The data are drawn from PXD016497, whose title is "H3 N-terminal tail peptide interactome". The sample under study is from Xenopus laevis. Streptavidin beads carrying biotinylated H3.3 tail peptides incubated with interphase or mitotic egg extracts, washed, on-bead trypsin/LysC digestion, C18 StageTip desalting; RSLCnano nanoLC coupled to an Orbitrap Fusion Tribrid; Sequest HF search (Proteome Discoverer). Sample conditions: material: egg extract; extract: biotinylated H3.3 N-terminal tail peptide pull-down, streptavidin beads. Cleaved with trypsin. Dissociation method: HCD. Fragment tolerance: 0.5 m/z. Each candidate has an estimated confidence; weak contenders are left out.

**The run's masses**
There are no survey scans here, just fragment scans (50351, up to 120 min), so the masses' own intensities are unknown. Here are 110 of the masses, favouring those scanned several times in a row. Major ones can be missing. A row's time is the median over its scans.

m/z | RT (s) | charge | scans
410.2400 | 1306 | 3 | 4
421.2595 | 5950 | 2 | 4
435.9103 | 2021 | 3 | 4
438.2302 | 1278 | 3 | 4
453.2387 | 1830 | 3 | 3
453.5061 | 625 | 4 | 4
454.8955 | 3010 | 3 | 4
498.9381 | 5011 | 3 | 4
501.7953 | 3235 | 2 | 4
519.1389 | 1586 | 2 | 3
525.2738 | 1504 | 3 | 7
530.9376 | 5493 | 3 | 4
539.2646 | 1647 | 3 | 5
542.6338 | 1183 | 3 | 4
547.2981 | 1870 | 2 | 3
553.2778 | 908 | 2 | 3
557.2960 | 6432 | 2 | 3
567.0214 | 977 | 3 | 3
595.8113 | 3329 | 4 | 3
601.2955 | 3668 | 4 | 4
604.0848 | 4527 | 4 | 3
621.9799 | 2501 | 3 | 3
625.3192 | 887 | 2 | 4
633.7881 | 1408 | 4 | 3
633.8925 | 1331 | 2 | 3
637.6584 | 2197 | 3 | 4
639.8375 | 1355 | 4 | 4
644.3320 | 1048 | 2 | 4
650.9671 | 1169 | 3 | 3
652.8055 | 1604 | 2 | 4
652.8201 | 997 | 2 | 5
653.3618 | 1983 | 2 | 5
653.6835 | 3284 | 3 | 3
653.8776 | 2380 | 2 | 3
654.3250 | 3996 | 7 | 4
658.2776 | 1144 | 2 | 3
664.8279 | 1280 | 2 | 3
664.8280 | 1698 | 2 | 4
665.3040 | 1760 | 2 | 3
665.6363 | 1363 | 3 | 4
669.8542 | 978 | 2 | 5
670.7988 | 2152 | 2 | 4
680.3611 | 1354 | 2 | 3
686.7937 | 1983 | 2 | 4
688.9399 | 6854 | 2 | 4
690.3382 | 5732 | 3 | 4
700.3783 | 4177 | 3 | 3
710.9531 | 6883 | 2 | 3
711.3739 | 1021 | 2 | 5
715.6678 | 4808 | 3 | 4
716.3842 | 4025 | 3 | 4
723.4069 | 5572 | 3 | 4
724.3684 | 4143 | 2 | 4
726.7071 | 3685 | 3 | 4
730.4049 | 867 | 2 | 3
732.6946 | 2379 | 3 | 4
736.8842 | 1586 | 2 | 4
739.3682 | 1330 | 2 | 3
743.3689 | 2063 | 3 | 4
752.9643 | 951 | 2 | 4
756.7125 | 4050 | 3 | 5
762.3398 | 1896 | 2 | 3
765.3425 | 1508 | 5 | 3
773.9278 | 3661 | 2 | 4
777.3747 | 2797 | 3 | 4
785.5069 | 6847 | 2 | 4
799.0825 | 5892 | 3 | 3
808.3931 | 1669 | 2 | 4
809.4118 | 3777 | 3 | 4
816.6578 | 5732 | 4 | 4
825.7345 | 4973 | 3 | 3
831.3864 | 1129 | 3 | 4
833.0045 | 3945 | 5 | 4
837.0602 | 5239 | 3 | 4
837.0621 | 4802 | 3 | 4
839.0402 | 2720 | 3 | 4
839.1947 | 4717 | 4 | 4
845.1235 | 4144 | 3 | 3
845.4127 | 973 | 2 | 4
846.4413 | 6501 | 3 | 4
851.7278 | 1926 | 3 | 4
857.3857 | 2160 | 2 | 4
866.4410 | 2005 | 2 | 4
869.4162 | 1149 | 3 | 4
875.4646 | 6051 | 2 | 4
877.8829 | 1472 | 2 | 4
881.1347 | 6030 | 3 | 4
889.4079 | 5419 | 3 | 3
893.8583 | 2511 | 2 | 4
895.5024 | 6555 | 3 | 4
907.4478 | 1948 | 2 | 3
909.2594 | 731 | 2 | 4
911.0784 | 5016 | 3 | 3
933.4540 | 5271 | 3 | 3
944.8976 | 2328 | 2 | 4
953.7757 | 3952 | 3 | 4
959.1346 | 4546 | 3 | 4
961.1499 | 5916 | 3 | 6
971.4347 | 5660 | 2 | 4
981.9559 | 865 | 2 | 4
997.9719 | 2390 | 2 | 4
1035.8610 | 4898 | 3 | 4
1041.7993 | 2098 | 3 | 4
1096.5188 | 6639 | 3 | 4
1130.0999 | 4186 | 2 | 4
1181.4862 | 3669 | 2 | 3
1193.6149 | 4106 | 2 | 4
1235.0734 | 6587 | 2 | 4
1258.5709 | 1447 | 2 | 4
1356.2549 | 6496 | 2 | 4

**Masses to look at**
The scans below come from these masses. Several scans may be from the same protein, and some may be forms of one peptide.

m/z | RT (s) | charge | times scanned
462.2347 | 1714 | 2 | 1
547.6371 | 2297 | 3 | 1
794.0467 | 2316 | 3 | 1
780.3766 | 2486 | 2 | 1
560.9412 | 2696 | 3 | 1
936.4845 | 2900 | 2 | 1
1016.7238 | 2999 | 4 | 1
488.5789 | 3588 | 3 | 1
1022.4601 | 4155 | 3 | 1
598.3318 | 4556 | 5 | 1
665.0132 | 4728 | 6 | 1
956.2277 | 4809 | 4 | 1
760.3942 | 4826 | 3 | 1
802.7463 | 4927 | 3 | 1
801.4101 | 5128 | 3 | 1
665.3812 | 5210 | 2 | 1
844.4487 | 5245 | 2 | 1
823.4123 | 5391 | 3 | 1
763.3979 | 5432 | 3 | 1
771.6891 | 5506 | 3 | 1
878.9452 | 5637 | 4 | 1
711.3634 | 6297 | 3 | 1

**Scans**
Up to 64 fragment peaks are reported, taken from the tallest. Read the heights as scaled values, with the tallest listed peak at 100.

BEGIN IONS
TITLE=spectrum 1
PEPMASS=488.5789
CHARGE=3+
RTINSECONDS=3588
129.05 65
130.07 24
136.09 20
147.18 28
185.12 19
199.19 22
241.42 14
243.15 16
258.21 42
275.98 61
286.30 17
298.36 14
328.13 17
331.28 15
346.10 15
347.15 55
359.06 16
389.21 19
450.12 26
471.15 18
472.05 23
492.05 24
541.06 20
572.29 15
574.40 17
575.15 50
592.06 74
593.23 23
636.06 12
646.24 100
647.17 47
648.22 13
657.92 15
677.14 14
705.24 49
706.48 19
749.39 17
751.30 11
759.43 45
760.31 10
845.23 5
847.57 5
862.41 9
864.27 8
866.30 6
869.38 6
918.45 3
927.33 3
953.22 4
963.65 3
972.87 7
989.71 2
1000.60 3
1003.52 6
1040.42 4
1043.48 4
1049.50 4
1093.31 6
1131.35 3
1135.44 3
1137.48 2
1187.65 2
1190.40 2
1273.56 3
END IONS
Top hit: MQAM(+15.99)NILAGELEK, probability 0.55 / M(+15.99)QAMNILAGELEK, probability 0.40
The doubt is over which residue is modified.
Source protein: Death-associated protein-like 1.L (dapl1.L, A3KMT2) (or a close relative)
Fragment annotation, taking the likeliest candidate: 147.18 y1+ +K | 275.98 y2+ +E | 389.21 y3+ +L | 575.15 y5+ +GE | 646.24 y6+ +A | 759.43 y7+ +L | 331.28 b3+ +MQA | 592.06 b5+ +M(+15.99)N | 705.24 b6+ +I | 129.05 y1-H2O+ | 657.92 y12-H2O++ | 243.15 b2-NH3+ | 450.12 a4+ | 593.23 b5+ iso1 | 647.17 y6+ iso1 | 760.31 y7+ iso1

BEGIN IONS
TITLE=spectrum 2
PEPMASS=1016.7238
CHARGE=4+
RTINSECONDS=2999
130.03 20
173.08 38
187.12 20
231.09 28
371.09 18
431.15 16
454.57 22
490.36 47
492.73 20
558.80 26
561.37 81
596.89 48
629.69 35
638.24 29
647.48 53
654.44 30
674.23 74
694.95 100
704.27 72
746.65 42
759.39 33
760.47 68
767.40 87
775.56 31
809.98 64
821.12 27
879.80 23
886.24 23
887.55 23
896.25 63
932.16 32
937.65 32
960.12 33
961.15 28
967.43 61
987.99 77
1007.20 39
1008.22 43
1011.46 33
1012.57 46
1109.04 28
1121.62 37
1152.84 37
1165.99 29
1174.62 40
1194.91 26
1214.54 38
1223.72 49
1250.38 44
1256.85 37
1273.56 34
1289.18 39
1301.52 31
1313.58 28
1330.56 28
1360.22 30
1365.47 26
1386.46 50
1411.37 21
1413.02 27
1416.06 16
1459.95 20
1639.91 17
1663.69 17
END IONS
Top hit: SLGEESRPQHATLLVGGDS(+79.97)EEEEGESDQTELLASQKK, probability 0.90
Source protein: Protein YIPF (yipf2.S, Q5XH44)
Fragment annotation: 490.36 y4+ | 561.37 y5+ +A | 674.23 y6+ +L | 767.40 y14++ | 1109.04 y19++ | 1194.91 y21++ +GD | 1223.72 y22++ +G | 1386.46 y25++ +LLV | 759.39 b7+ | 492.73 b9++ +PQ | 1121.62 b10+ +H | 596.89 b11++ +A | 647.48 b12++ +T | 704.27 b13++ +L | 760.47 b14++ +L | 809.98 b15++ +V | 1008.22 b19++ | 1152.84 b22-H3PO4++ | 1411.37 b27-H3PO4++ | 173.08 a2+ | 130.03 y1-NH3+ or b3++ | 1174.62 b11-H2O+ or y22-H3PO4++ | 1459.95 b27++ or y13-NH3+ | 1012.57 p-H2O++++

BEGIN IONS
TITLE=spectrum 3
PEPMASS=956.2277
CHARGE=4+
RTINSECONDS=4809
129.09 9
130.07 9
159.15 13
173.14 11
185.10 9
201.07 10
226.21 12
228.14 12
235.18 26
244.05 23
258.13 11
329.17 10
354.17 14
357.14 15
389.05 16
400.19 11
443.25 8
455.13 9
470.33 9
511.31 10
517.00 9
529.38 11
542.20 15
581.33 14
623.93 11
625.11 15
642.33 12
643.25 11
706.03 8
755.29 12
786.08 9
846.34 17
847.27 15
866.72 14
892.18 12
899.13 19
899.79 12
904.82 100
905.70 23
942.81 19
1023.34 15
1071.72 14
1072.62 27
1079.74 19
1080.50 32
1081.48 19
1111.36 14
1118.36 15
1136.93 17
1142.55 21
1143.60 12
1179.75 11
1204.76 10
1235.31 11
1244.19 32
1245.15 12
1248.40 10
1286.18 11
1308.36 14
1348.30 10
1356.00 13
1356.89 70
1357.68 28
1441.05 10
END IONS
Top hit: EAAQELLGGELPQQSLVADYISVSKDPHPATSDNNK, probability 0.90
Source protein: RBR-type E3 ubiquitin transferase (XELAEV_18010214mg, A0A974DVV2)
Fragment annotation: 846.34 y8+ | 1080.50 y10+ +PH | 706.03 y13++ +SKD | 1079.74 y20++ | 1179.75 y22++ +SL | 904.82 y25+++ +PQQ | 1023.34 y29+++ | 201.07 b2+ +EA | 400.19 b4+ +AQ | 529.38 b5+ +E | 642.33 b6+ +L | 1111.36 b11+ | 129.09 y1-H2O+ | 130.07 y1-NH3+ | 357.14 y3-H2O+ | 511.31 b5-H2O+ | 173.14 a2+ | 244.05 a3+ or y2-NH3+ | 755.29 b7+ or y14++ | 1081.48 y10+ iso1

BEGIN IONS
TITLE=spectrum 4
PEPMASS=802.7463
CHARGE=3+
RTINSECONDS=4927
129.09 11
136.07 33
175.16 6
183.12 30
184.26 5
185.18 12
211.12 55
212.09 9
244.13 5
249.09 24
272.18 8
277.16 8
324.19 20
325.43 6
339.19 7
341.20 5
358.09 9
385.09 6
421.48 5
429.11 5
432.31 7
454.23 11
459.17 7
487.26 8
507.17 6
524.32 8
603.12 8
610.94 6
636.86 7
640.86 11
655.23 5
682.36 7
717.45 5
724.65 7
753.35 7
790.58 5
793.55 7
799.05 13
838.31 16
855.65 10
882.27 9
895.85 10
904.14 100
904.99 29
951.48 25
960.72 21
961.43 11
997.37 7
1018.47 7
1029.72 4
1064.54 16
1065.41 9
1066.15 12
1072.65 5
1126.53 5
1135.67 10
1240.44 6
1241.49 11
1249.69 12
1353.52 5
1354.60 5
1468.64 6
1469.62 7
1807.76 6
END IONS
Top hit: YLPLLPLQDLNEDEASYKER, probability 0.99
Source protein: RBR-type E3 ubiquitin transferase (XELAEV_18010214mg, A0A974DVV2)
Fragment annotation: 175.16 y1+ +R | 432.31 y3+ +KE | 682.36 y5+ +SY | 753.35 y6+ +A | 882.27 y7+ +E | 997.37 y8+ +D | 1126.53 y9+ +E | 1240.44 y10+ +N | 1353.52 y11+ +L | 1468.64 y12+ +D | 799.05 y13++ +Q | 855.65 y14++ +L | 904.14 y15++ +P | 603.12 y15+++ | 960.72 y16++ +L | 277.16 b2+ +YL | 487.26 b4+ +PL | 951.48 y16-H2O++ | 249.09 a2+ | 640.86 b11++ or y16+++ | 136.07 Y immonium | 1354.60 y11+ iso1

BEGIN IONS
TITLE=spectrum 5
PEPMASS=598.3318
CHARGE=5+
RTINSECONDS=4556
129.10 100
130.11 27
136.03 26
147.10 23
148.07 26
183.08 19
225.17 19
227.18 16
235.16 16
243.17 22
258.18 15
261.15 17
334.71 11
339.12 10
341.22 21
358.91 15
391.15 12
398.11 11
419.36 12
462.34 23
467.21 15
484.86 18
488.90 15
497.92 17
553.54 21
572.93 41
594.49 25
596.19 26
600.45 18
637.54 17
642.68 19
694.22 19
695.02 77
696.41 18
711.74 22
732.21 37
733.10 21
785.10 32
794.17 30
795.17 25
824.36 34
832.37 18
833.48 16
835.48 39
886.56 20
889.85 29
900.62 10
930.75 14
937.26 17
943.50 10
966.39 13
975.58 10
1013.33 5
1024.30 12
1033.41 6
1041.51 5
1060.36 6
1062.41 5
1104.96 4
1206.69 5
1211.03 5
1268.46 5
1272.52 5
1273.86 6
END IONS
Top hit: SHLEEVVLGLLKTPAQYDAHELRGAIK, probability 0.99
Source protein: Annexin (anxa1.L, A0A8J0TTD3)
Fragment annotation: 147.10 y1+ +K | 462.34 y8++ | 497.92 y9++ +A | 1272.52 y11+ +YD | 785.10 y14++ +PAQ | 835.48 y15++ +T | 1041.51 y19++ | 732.21 y20+++ +L | 467.21 b4+ | 596.19 b5+ +E | 695.02 b6+ +V | 572.93 b16+++ | 1033.41 b19++ +YDA | 886.56 b24+++ | 129.10 y1-H2O+ | 225.17 b2+ or b4-H2O++ | 794.17 b7+ or b15++ | 136.03 Y immonium

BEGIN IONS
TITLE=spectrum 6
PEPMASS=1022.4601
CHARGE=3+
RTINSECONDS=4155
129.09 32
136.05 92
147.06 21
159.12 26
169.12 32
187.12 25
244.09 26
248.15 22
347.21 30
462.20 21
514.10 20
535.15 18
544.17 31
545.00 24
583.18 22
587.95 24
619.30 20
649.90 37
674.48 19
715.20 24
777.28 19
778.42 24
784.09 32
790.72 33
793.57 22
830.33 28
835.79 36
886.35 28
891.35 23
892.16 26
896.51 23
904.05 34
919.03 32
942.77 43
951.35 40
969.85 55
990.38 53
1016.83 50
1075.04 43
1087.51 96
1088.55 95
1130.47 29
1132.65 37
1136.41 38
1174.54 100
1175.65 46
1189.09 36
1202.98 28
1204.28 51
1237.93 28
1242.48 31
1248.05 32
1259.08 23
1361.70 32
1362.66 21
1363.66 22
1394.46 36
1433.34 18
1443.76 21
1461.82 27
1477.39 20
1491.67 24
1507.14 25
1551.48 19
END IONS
Top hit: NQDKDQWYYFDDSSVSPASEDQIVTK, probability 0.90
Source protein: Ubiquitin carboxyl-terminal hydrolase (XELAEV_18023800mg, A0A974D4S7)
Fragment annotation: 147.06 y1+ +K | 248.15 y2+ +T | 347.21 y3+ +V | 990.38 y9+ | 1087.51 y10+ +P | 544.17 y10++ | 1174.54 y11+ +S | 587.95 y11++ | 244.09 b4++ | 129.09 y1-H2O+ | 830.33 y16-H2O++ | 583.18 b5-H2O+ | 136.05 Y immonium | 159.12 W immonium | 1175.65 y11+ iso1

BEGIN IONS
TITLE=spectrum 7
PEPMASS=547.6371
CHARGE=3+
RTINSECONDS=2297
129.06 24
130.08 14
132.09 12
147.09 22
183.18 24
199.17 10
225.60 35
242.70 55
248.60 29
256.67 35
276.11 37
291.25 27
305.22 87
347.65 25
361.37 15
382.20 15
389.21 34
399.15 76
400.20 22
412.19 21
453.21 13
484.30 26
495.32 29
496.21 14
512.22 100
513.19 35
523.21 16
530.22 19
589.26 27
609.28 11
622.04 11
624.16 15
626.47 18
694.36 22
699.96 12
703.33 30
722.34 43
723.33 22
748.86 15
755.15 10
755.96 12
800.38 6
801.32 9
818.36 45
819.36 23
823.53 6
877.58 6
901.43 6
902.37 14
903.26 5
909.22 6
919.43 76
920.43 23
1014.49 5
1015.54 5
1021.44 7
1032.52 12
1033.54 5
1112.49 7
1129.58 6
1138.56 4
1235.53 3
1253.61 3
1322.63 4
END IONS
Top hit: NQRIPLTDNSLIEK, probability 0.99
Source protein: a variant or close relative of Large ribosomal subunit protein uL30 (rpl7.L, Q3B8I3)
Fragment annotation: 147.09 y1+ +K | 276.11 y2+ +E | 389.21 y3+ +I | 589.26 y5+ +SL | 703.33 y6+ +N | 818.36 y7+ +D | 919.43 y8+ +T | 1032.52 y9+ +L | 1129.58 y10+ +P | 622.04 y11++ +I | 699.96 y12++ +R | 399.15 b3+ +NQR | 512.22 b4+ +I | 256.67 b4++ | 609.28 b5+ +P | 305.22 b5++ | 722.34 b6+ +L | 823.53 b7+ +T | 412.19 b7++ | 129.06 y1-H2O+ | 484.30 y4-H2O+ | 800.38 y7-H2O+ | 801.32 y7-NH3+ | 901.43 y8-H2O+ | 902.37 y8-NH3+ | 1014.49 y9-H2O+ | 1015.54 y9-NH3+ | 1112.49 y10-NH3+ | 382.20 b3-NH3+ | 1235.53 b11-NH3+ | 694.36 a6+ | 400.20 b3+ iso1 | 513.19 b4+ iso1 | 723.33 b6+ iso1 | 819.36 y7+ iso1 | 903.26 y8-NH3+ iso1 | 920.43 y8+ iso1 | 1033.54 y9+ iso1

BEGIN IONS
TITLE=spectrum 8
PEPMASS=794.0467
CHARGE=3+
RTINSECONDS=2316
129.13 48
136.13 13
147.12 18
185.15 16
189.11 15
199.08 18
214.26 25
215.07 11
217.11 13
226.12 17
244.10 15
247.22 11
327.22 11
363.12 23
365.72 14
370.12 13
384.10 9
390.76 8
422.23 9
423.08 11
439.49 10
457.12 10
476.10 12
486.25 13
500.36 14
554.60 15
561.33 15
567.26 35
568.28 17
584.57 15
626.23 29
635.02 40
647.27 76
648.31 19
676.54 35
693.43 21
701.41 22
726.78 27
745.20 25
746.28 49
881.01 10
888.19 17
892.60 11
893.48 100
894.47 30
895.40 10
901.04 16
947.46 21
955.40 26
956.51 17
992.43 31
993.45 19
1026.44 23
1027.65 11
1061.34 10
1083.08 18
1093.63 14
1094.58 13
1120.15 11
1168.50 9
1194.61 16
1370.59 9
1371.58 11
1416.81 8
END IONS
Top hit: NKENDENSGPTTTVFVGNISEK, probability 0.99
Source protein: RNA-binding protein 25 (rbm25.S, Q08B25)
Fragment annotation: 147.12 y1+ +K | 363.12 y3+ +SE | 476.10 y4+ +I | 647.27 y6+ +GN | 746.28 y7+ +V | 893.48 y8+ +F | 992.43 y9+ +V | 1093.63 y10+ +T | 1194.61 y11+ +T | 486.25 b4+ | 365.72 b6++ +DE | 129.13 y1-H2O+ | 226.12 b2-NH3+ | 894.47 y8+ iso1 | 993.45 y9+ iso1

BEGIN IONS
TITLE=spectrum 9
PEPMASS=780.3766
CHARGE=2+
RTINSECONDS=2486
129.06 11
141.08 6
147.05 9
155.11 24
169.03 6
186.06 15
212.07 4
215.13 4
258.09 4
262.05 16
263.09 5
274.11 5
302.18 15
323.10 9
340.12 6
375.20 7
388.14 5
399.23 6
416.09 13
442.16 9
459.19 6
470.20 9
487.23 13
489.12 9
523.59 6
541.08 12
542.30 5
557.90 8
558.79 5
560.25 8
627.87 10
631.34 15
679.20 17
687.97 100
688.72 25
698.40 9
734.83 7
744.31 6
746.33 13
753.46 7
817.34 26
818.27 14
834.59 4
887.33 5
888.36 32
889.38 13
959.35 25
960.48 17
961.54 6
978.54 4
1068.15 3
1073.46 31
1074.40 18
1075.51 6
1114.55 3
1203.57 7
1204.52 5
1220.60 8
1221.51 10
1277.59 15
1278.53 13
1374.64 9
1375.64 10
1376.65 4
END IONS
Top hit: ANPGFNAAADAANLDK, probability 0.99
Source protein: Annexin (anxa1.L, A0A8J0TTD3)
Fragment annotation: 147.05 y1+ +K | 262.05 y2+ +D | 375.20 y3+ +L | 489.12 y4+ +N | 560.25 y5+ +A | 631.34 y6+ +A | 746.33 y7+ +D | 817.34 y8+ +A | 888.36 y9+ +A | 959.35 y10+ +A | 1073.46 y11+ +N | 1220.60 y12+ +F | 1277.59 y13+ +G | 1374.64 y14+ +P | 687.97 y14++ | 186.06 b2+ +AN | 340.12 b4+ +PG | 487.23 b5+ +F | 129.06 y1-H2O+ | 1203.57 y12-NH3+ | 169.03 b2-NH3+ | 323.10 b4-NH3+ | 470.20 b5-NH3+ | 459.19 a5+ | 818.27 y8+ iso1 | 889.38 y9+ iso1 | 960.48 y10+ iso1 | 1074.40 y11+ iso1 | 1204.52 y12-NH3+ iso1 | 1278.53 y13+ iso1 | 1375.64 y14+ iso1

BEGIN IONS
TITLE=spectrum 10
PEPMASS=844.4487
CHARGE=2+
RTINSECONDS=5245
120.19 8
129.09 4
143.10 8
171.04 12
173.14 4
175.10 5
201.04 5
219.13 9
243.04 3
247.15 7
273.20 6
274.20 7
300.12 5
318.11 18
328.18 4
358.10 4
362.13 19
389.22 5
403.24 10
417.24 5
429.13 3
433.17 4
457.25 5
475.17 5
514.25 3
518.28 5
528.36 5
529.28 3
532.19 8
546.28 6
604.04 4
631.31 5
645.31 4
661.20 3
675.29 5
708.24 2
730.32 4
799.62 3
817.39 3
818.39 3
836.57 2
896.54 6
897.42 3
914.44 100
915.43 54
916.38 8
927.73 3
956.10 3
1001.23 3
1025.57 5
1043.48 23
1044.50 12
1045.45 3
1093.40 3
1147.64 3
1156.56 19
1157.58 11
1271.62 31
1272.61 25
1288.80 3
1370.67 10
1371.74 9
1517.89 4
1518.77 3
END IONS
Top hit: AVFVDLEPSVIDEVR, probability 0.99
Source protein: Tubulin alpha chain (tuba5.L, A0A1L8HEI6)
Fragment annotation: 175.10 y1+ +R | 274.20 y2+ +V | 403.24 y3+ +E | 518.28 y4+ +D | 631.31 y5+ +I | 730.32 y6+ +V | 817.39 y7+ +S | 914.44 y8+ +P | 1043.48 y9+ +E | 1156.56 y10+ +L | 1271.62 y11+ +D | 1370.67 y12+ +V | 171.04 b2+ +AV | 318.11 b3+ +F | 417.24 b4+ +V | 532.19 b5+ +D | 645.31 b6+ +L | 896.54 y8-H2O+ | 1025.57 y9-H2O+ | 300.12 b3-H2O+ | 514.25 b5-H2O+ | 143.10 a2+ | 389.22 a4+ | 120.19 F immonium | 915.43 y8+ iso1 | 1044.50 y9+ iso1 | 1157.58 y10+ iso1 | 1272.61 y11+ iso1 | 1371.74 y12+ iso1

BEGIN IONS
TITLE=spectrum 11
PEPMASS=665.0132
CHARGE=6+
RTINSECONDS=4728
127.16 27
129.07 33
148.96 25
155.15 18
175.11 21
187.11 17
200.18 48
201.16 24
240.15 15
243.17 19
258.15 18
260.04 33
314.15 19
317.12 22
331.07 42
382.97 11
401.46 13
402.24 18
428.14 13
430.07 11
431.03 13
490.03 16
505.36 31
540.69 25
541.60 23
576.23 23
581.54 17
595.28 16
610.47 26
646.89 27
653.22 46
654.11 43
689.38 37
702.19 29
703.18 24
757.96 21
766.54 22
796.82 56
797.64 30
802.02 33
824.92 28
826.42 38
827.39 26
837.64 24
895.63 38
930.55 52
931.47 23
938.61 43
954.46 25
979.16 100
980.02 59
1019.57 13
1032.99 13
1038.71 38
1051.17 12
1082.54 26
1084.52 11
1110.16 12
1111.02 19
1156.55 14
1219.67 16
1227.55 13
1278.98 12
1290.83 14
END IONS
Top hit: MQAMNILAGELEKLSHDFPGEAAQIAHQKPRPTVEK, probability 0.99
Source protein: Death-associated protein-like 1.L (dapl1.L, A3KMT2) (or a close relative)
Fragment annotation: 826.42 y7+ | 954.46 y8+ +K | 1082.54 y9+ +Q | 1219.67 y10+ +H | 610.47 y10++ | 766.54 y13++ +QIA | 802.02 y14++ +A | 837.64 y15++ +A | 979.16 y18++ +PGE | 653.22 y18+++ | 1110.16 y20++ +DF | 895.63 y24+++ | 938.61 y25+++ +E | 260.04 b2+ +MQ | 331.07 b3+ +A | 576.23 b5+ +MN | 689.38 b6+ +I | 1156.55 b21++ | 1227.55 b23++ +AA | 129.07 y1-H2O+ | 258.15 y2-H2O+ | 314.15 b3-NH3+ | 702.19 y19+++ or y12++ | 930.55 y17++ or b9+ | 827.39 y7+ iso1

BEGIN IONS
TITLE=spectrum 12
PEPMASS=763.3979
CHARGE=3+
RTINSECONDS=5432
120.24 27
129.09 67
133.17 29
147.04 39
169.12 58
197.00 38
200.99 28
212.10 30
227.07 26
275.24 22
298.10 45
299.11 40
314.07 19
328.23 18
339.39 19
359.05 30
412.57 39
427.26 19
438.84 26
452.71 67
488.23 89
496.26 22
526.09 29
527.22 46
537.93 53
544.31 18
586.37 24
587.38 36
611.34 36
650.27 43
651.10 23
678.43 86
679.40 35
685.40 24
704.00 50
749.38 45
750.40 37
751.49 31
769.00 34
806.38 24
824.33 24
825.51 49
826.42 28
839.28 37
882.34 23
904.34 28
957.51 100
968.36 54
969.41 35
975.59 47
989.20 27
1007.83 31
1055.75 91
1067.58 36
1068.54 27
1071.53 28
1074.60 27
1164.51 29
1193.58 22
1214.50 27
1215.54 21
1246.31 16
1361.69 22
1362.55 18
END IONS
Top hit: RTHLGIPEAVFVEDVEAFMK, probability 0.99
Source protein: Prefoldin subunit 3 (XELAEV_18038786mg, A0A974H786)
Fragment annotation: 147.04 y1+ +K | 496.26 y4+ +AFM | 839.28 y7+ +DVE | 968.36 y8+ +E | 1067.58 y9+ +V | 1214.50 y10+ +F | 806.38 y14++ | 678.43 b6+ | 904.34 b8+ +PE | 452.71 b8++ | 975.59 b9+ +A | 488.23 b9++ | 1074.60 b10+ +V | 537.93 b10++ | 359.05 b10+++ | 611.34 b11++ +F | 1071.53 b19++ | 957.51 b9-H2O+ | 129.09 a1+ or y1-H2O+ | 120.24 F immonium | 679.40 b6+ iso1 | 969.41 y8+ iso1 | 1068.54 y9+ iso1 | 1215.54 y10+ iso1

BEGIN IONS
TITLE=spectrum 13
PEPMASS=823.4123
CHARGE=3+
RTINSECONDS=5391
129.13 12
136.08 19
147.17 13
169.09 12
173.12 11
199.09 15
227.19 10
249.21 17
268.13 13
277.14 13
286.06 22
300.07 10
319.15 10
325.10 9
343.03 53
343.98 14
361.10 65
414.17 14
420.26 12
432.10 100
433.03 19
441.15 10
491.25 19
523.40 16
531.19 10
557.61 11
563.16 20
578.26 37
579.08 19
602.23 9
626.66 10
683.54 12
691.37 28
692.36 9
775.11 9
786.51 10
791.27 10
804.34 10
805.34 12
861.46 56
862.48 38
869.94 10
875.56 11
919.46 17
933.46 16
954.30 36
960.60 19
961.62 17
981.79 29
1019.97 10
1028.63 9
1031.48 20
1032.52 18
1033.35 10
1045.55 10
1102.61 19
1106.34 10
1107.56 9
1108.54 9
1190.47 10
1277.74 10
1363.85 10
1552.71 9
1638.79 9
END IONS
Top hit: (+42.01)-SSSGAMPAVSSTSSSAAVGILSATTAK, probability 0.99
Source protein: Phosphatidylinositol 5-phosphate 4-kinase type-2 gamma (pip4k2c, Q5PQ01)
Fragment annotation: 147.17 y1+ +K | 319.15 y3+ +TA | 420.26 y4+ +T | 491.25 y5+ +A | 578.26 y6+ +S | 691.37 y7+ +L | 861.46 y9+ +GI | 960.60 y10+ +V | 1031.48 y11+ +A | 1102.61 y12+ +A | 1363.85 y15+ +SSS | 1638.79 y18+ +SST | 869.94 y19++ +V | 361.10 b4+ | 432.10 b5+ +A | 563.16 b6+ +M | 129.13 y1-H2O+ | 786.51 y8-H2O+ | 1045.55 y23-H2O++ | 199.09 b2-H2O+ | 286.06 b3-H2O+ | 343.03 b4-H2O+ | 414.17 b5-H2O+ | 804.34 b18++ or y8+ | 433.03 b5+ iso1 | 579.08 y6+ iso1 | 692.36 y7+ iso1 | 862.48 y9+ iso1

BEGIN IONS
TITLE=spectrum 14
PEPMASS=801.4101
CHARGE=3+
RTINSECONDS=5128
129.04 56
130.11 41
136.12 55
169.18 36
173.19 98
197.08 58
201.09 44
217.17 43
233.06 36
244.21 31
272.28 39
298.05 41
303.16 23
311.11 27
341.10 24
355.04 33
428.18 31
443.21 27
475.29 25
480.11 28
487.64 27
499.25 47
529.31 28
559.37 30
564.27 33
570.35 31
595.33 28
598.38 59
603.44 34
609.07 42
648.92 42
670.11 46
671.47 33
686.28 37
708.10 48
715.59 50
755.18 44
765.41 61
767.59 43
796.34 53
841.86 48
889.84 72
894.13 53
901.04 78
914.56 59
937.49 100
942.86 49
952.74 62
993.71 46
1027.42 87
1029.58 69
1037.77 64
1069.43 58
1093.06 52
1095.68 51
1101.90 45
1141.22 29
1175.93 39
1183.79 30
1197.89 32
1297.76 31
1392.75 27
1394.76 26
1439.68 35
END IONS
Top hit: SLQSISAYISHWSLSNVEQPR, probability 0.90
Source protein: Methyltransferase-like 26 (mettl26, Q4V7T1)
Fragment annotation: 272.28 y2+ +PR | 1029.58 y9+ | 1439.68 y12+ +SHW | 894.13 y15++ +AYI | 1037.77 y18++ +SIS | 1101.90 y19++ +Q | 201.09 b2+ +SL | 311.11 b3-H2O+ | 173.19 a2+ | 529.31 y4+ or b5+ | 937.49 y16++ or b17++ | 136.12 Y immonium

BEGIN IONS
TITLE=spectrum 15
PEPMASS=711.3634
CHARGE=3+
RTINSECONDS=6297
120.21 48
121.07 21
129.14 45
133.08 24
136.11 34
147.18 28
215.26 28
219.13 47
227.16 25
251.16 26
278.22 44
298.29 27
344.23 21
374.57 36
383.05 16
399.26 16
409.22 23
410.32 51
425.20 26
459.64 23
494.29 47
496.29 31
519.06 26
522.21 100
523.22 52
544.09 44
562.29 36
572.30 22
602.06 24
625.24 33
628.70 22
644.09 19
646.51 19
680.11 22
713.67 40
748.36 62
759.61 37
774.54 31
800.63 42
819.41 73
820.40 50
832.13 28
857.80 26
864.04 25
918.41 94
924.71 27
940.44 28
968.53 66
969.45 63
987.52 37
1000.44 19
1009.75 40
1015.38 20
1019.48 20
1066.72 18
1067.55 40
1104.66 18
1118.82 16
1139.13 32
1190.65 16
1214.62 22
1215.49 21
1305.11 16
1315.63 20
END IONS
Against scan 12, this peptide measures about 156.10 Da lighter. Shared peaks include scan 12's y1+, y4+, y8+, y9+ and y10+. Moved by the same mass, divided by the ion's charge: scan 12's b6+ to 522.21 (b5+ here), b8+ to 748.36 (b7+ here), b8++ to 374.57 (b7++ here), b9+ to 819.41 (b8+ here), b9++ to 410.32 (b8++ here).
Top hit: THLGIPEAVFVEDVEAFMK, probability 0.99
Source protein: Prefoldin subunit 3 (XELAEV_18038786mg, A0A974H786)
Fragment annotation: 147.18 y1+ +K | 278.22 y2+ +M | 425.20 y3+ +F | 496.29 y4+ +A | 625.24 y5+ +E | 968.53 y8+ +EDV | 1067.55 y9+ +V | 1214.62 y10+ +F | 409.22 b4+ | 522.21 b5+ +I | 748.36 b7+ +PE | 374.57 b7++ | 819.41 b8+ +A | 410.32 b8++ | 918.41 b9+ +V | 459.64 b9++ | 129.14 y1-H2O+ | 820.40 b8+ iso1 | 1215.49 y10+ iso1

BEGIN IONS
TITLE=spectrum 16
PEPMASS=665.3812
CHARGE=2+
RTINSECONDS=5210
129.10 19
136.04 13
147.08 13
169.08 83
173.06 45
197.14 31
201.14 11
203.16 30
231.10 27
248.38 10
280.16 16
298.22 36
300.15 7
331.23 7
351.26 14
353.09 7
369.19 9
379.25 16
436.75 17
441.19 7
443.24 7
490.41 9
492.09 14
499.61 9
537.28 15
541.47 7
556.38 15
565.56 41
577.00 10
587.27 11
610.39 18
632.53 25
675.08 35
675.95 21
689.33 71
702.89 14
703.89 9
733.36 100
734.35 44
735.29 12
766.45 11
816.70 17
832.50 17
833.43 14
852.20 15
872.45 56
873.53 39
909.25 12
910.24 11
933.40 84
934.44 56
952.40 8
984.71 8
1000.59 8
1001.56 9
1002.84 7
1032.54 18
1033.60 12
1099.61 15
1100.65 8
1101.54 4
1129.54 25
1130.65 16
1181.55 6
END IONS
Top hit: SLPVTVPVWGFK, probability 0.99
Source protein: LOC495075 protein (akt1s1.L, Q5XH35)
Fragment annotation: 147.08 y1+ +K | 351.26 y3+ +GF | 537.28 y4+ +W | 733.36 y6+ +PV | 832.50 y7+ +V | 933.40 y8+ +T | 1032.54 y9+ +V | 1129.54 y10+ +P | 565.56 y10++ | 201.14 b2+ +SL | 298.22 b3+ +P | 129.10 y1-H2O+ | 280.16 b3-H2O+ | 379.25 b4-H2O+ | 173.06 a2+ | 369.19 a4+ | 734.35 y6+ iso1 | 934.44 y8+ iso1 | 1033.60 y9+ iso1 | 1130.65 y10+ iso1

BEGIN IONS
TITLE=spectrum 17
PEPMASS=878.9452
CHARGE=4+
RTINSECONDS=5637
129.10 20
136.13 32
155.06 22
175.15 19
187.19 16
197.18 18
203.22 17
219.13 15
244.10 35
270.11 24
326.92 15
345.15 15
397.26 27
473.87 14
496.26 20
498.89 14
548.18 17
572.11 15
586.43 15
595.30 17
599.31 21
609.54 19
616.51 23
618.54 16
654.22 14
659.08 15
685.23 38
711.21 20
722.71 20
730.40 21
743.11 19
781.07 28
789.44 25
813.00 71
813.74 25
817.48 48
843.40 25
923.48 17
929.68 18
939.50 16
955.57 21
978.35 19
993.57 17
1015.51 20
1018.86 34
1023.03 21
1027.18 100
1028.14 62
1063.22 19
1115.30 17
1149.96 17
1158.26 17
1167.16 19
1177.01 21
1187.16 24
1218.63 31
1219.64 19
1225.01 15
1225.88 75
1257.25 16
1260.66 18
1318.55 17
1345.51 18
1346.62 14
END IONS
Top hit: ITFSGEGDQEPGLEPGDIIIVLDQKDHSVFTR, probability 0.90
Source protein: DnaJ homolog subfamily A member 1 (dnaja1.S, A0A974DST7)
Fragment annotation: 175.15 y1+ +R | 1345.51 y11+ | 1027.18 y18++ | 685.23 y18+++ | 1177.01 y21++ +GLE | 817.48 y22+++ +P | 1218.63 b12+ | 843.40 y7-H2O+ | 197.18 b2-H2O+ | 789.44 b8-H2O+ | 187.19 a2+ | 978.35 b19++ or y17++ | 1219.64 b12+ iso1 | 1346.62 y11+ iso1

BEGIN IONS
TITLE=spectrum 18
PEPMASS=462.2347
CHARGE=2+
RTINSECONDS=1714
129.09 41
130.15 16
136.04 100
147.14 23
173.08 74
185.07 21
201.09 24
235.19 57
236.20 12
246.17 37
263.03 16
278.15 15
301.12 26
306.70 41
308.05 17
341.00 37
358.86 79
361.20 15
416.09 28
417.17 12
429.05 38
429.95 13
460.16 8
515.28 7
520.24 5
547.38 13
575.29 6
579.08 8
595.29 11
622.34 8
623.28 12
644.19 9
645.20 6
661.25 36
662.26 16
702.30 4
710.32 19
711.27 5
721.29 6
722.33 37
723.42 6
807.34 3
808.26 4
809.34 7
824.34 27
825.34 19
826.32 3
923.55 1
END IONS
Top hit: VYNWDVK, probability 0.98
Source protein: Prefoldin subunit 3 (XELAEV_18038786mg, A0A974H786)
Fragment annotation: 147.14 y1+ +K | 246.17 y2+ +V | 361.20 y3+ +D | 547.38 y4+ +W | 661.25 y5+ +N | 824.34 y6+ +Y | 263.03 b2+ +VY | 129.09 y1-H2O+ | 644.19 y5-NH3+ | 807.34 y6-NH3+ | 235.19 a2+ | 136.04 Y immonium | 662.26 y5+ iso1 | 825.34 y6+ iso1

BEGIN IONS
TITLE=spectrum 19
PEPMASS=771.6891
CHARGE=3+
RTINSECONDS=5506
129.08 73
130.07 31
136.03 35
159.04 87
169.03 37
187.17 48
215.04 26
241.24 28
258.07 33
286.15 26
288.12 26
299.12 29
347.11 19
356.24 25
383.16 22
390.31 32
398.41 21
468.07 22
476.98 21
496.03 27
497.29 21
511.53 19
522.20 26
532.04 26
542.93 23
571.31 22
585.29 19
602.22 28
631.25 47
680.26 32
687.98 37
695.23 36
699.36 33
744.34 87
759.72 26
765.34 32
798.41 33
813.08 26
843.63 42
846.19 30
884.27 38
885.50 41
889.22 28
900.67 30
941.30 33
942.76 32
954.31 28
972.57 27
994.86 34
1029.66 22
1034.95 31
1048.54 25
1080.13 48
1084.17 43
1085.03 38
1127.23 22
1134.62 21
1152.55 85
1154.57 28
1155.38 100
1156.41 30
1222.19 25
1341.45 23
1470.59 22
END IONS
Top hit: (+42.01)-TDMADNHQEAWEVLVNAAEK, probability 0.99
Source protein: LOC495075 protein (akt1s1.L, Q5XH35)
Fragment annotation: 347.11 y3+ +AEK | 532.04 y5+ +NA | 631.25 y6+ +V | 744.34 y7+ +L | 843.63 y8+ +V | 972.57 y9+ +E | 680.26 y12++ +EAW | 390.31 b3+ +(+42.01)-TDM | 542.93 b9++ | 1155.38 b10+ +A | 1341.45 b11+ +W | 1470.59 b12+ +E | 129.08 y1-H2O+ | 1084.17 b19++ or b9+ | 159.04 W immonium | 1156.41 b10+ iso1

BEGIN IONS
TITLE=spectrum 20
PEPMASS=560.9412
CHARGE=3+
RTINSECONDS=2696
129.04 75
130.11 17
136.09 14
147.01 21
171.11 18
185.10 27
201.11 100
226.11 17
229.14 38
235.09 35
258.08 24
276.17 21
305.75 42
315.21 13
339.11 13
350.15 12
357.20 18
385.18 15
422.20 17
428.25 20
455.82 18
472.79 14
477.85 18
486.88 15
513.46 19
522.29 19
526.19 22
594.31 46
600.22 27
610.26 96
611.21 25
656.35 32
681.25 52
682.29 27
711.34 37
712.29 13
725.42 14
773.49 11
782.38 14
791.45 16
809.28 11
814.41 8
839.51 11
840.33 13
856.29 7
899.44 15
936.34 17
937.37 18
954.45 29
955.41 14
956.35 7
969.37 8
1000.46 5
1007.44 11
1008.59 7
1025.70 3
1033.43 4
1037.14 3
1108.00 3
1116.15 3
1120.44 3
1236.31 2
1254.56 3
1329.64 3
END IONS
Top hit: DLAKDIAGDTSGDFQK, probability 0.99
Source protein: Annexin (anxa1.L, A0A8J0TTD3)
Fragment annotation: 147.01 y1+ +K | 422.20 y3+ +FQ | 594.31 y5+ +GD | 681.25 y6+ +S | 782.38 y7+ +T | 954.45 y9+ +GD | 477.85 y9++ | 513.46 y10++ +A | 229.14 b2+ +DL | 428.25 b4+ +AK | 656.35 b6+ +DI | 899.44 b9+ +AGD | 1000.46 b10+ +T | 129.04 y1-H2O+ | 258.08 y2-NH3+ | 937.37 y9-NH3+ | 1007.44 y10-H2O+ | 1120.44 y11-H2O+ | 526.19 b5-NH3+ | 201.11 a2+ | 682.29 y6+ iso1 | 955.41 y9+ iso1 | 1008.59 y10-H2O+ iso1

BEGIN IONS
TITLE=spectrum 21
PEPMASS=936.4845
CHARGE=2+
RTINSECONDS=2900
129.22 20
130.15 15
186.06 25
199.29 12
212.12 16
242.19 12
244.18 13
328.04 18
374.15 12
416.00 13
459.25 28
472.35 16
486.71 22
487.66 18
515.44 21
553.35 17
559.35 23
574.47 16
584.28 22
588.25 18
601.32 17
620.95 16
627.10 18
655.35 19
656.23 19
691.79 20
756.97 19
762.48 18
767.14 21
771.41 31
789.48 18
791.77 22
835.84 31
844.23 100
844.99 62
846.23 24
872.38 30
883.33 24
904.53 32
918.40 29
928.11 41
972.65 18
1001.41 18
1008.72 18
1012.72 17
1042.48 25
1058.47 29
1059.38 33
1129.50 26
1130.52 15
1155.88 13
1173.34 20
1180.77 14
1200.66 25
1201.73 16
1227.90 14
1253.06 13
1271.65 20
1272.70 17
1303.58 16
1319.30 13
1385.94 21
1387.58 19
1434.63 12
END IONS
Compared with scan 9, this peptide measures about 312.22 Da heavier. Shared peaks include scan 9's b2+. Moved by the same mass: scan 9's y1+ to 459.25 (y4+ here), y2+ to 574.47 (y5+ here), y5+ to 872.38 (y8+ here), y7+ to 1058.47 (y10+ here), y8+ to 1129.50 (y11+ here).
Top hit: ANPGFNAAADAANLDKAIK, probability 0.99
Source protein: Annexin (anxa1.L, A0A8J0TTD3)
Fragment annotation: 459.25 y4+ | 574.47 y5+ +D | 872.38 y8+ +ANL | 472.35 y9++ +A | 1058.47 y10+ +D | 1129.50 y11+ +A | 1200.66 y12+ +A | 1271.65 y13+ +A | 767.14 y15++ +FN | 844.23 y17++ +PG | 186.06 b2+ +AN | 601.32 b6+ | 771.41 b16++ | 242.19 y2-H2O+ | 584.28 b6-NH3+ | 655.35 b7-NH3+ | 1130.52 y11+ iso1 | 1201.73 y12+ iso1 | 1272.70 y13+ iso1

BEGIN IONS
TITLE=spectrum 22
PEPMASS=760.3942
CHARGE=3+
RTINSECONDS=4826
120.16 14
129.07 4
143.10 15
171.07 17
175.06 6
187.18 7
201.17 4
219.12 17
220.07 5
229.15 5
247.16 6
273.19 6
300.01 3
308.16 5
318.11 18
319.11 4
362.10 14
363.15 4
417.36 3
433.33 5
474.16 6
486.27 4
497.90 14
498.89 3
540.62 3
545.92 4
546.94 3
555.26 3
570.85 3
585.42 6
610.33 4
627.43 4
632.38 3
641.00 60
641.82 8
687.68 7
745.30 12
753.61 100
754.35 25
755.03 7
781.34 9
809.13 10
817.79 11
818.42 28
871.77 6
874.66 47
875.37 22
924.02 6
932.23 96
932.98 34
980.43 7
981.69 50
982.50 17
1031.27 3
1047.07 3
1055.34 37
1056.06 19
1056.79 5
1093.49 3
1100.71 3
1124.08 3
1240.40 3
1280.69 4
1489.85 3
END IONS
Relative to scan 10, this peptide measures about 591.28 Da heavier. Shared peaks include scan 10's b2+, b3+, b4+ and y1+.
Top hit: AVFVDLEPSVIDEVRNGTYR, probability 0.99
Source protein: Tubulin alpha chain (tuba5.L, A0A1L8HEI6)
Fragment annotation: 175.06 y1+ +R | 610.33 y5+ | 433.33 y7++ +VR | 497.90 y8++ +E | 555.26 y9++ +D | 753.61 y13++ | 817.79 y14++ +E | 874.66 y15++ +L | 932.23 y16++ +D | 981.69 y17++ +V | 1055.34 y18++ +F | 171.07 b2+ +AV | 318.11 b3+ +F | 417.36 b4+ +V | 809.13 y14-H2O++ | 627.43 b6-H2O+ | 143.10 a2+ | 754.35 p-H2O+++ | 120.16 F immonium

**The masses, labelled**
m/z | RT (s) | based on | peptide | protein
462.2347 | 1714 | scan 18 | VYNWDVK | Prefoldin subunit 3 (A0A974H786)
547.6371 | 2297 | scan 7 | NQRIPLTDNSLIEK | a variant or close relative of rpl7.L
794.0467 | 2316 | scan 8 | NKENDENSGPTTTVFVGNISEK | rbm25.S
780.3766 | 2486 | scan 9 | ANPGFNAAADAANLDK | anxa1.L
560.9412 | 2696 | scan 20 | DLAKDIAGDTSGDFQK | anxa1.L
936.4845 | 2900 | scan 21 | ANPGFNAAADAANLDKAIK | anxa1.L
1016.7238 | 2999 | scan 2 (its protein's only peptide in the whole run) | SLGEESRPQHATLLVGGDS(+79.97)EEEEGESDQTELLASQKK | yipf2.S (rests on one peptide)
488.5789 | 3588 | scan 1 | MQAM(+15.99)NILAGELEK (site uncertain) | dapl1.L (or a close relative)
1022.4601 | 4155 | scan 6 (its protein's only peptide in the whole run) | NQDKDQWYYFDDSSVSPASEDQIVTK | Ubiquitin carboxyl-terminal hydrolase (A0A974D4S7) (rests on one peptide)
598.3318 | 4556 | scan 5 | SHLEEVVLGLLKTPAQYDAHELRGAIK | anxa1.L
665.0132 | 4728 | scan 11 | MQAMNILAGELEKLSHDFPGEAAQIAHQKPRPTVEK | dapl1.L (or a close relative)
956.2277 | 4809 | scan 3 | EAAQELLGGELPQQSLVADYISVSKDPHPATSDNNK | RBR-type E3 ubiquitin transferase (A0A974DVV2)
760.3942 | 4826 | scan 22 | AVFVDLEPSVIDEVRNGTYR | tuba5.L
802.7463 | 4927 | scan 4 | YLPLLPLQDLNEDEASYKER | RBR-type E3 ubiquitin transferase (A0A974DVV2)
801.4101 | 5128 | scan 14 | SLQSISAYISHWSLSNVEQPR | mettl26
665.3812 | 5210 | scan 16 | SLPVTVPVWGFK | akt1s1.L
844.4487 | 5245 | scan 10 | AVFVDLEPSVIDEVR | tuba5.L
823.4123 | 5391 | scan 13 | (+42.01)-SSSGAMPAVSSTSSSAAVGILSATTAK | pip4k2c
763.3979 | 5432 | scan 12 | RTHLGIPEAVFVEDVEAFMK | Prefoldin subunit 3 (A0A974H786)
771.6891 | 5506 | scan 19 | (+42.01)-TDMADNHQEAWEVLVNAAEK | akt1s1.L
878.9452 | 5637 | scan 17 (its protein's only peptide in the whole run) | ITFSGEGDQEPGLEPGDIIIVLDQKDHSVFTR | dnaja1.S (rests on one peptide)
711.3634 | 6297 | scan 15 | THLGIPEAVFVEDVEAFMK | Prefoldin subunit 3 (A0A974H786)

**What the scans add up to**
- Scans 1 and 11: 2 peptides of Death-associated protein-like 1.L (dapl1.L, A3KMT2). These scans cover residues 62-97 of its 113 residues. Each could also come from a close relative.
- Scans 3 and 4: 2 peptides of RBR-type E3 ubiquitin transferase (XELAEV_18010214mg, A0A974DVV2). These scans cover residues 173-208 and 1018-1037 of its 1057 residues.
- Scans 5, 9, 20 and 21: 4 peptides of Annexin (anxa1.L, A0A8J0TTD3). These scans cover residues 48-66, 112-138 and 173-188 of its 358 residues.
- Scans 10 and 22: 2 peptides of Tubulin alpha chain (tuba5.L, A0A1L8HEI6). These scans cover residues 65-84 of its 449 residues.
- Scans 12, 15 and 18: 3 peptides of Prefoldin subunit 3 (XELAEV_18038786mg, A0A974H786). These scans cover residues 15-34 and 174-180 of its 192 residues.
- Scans 16 and 19: 2 peptides of LOC495075 protein (akt1s1.L, Q5XH35). These scans cover residues 2-21 and 208-219 of its 278 residues.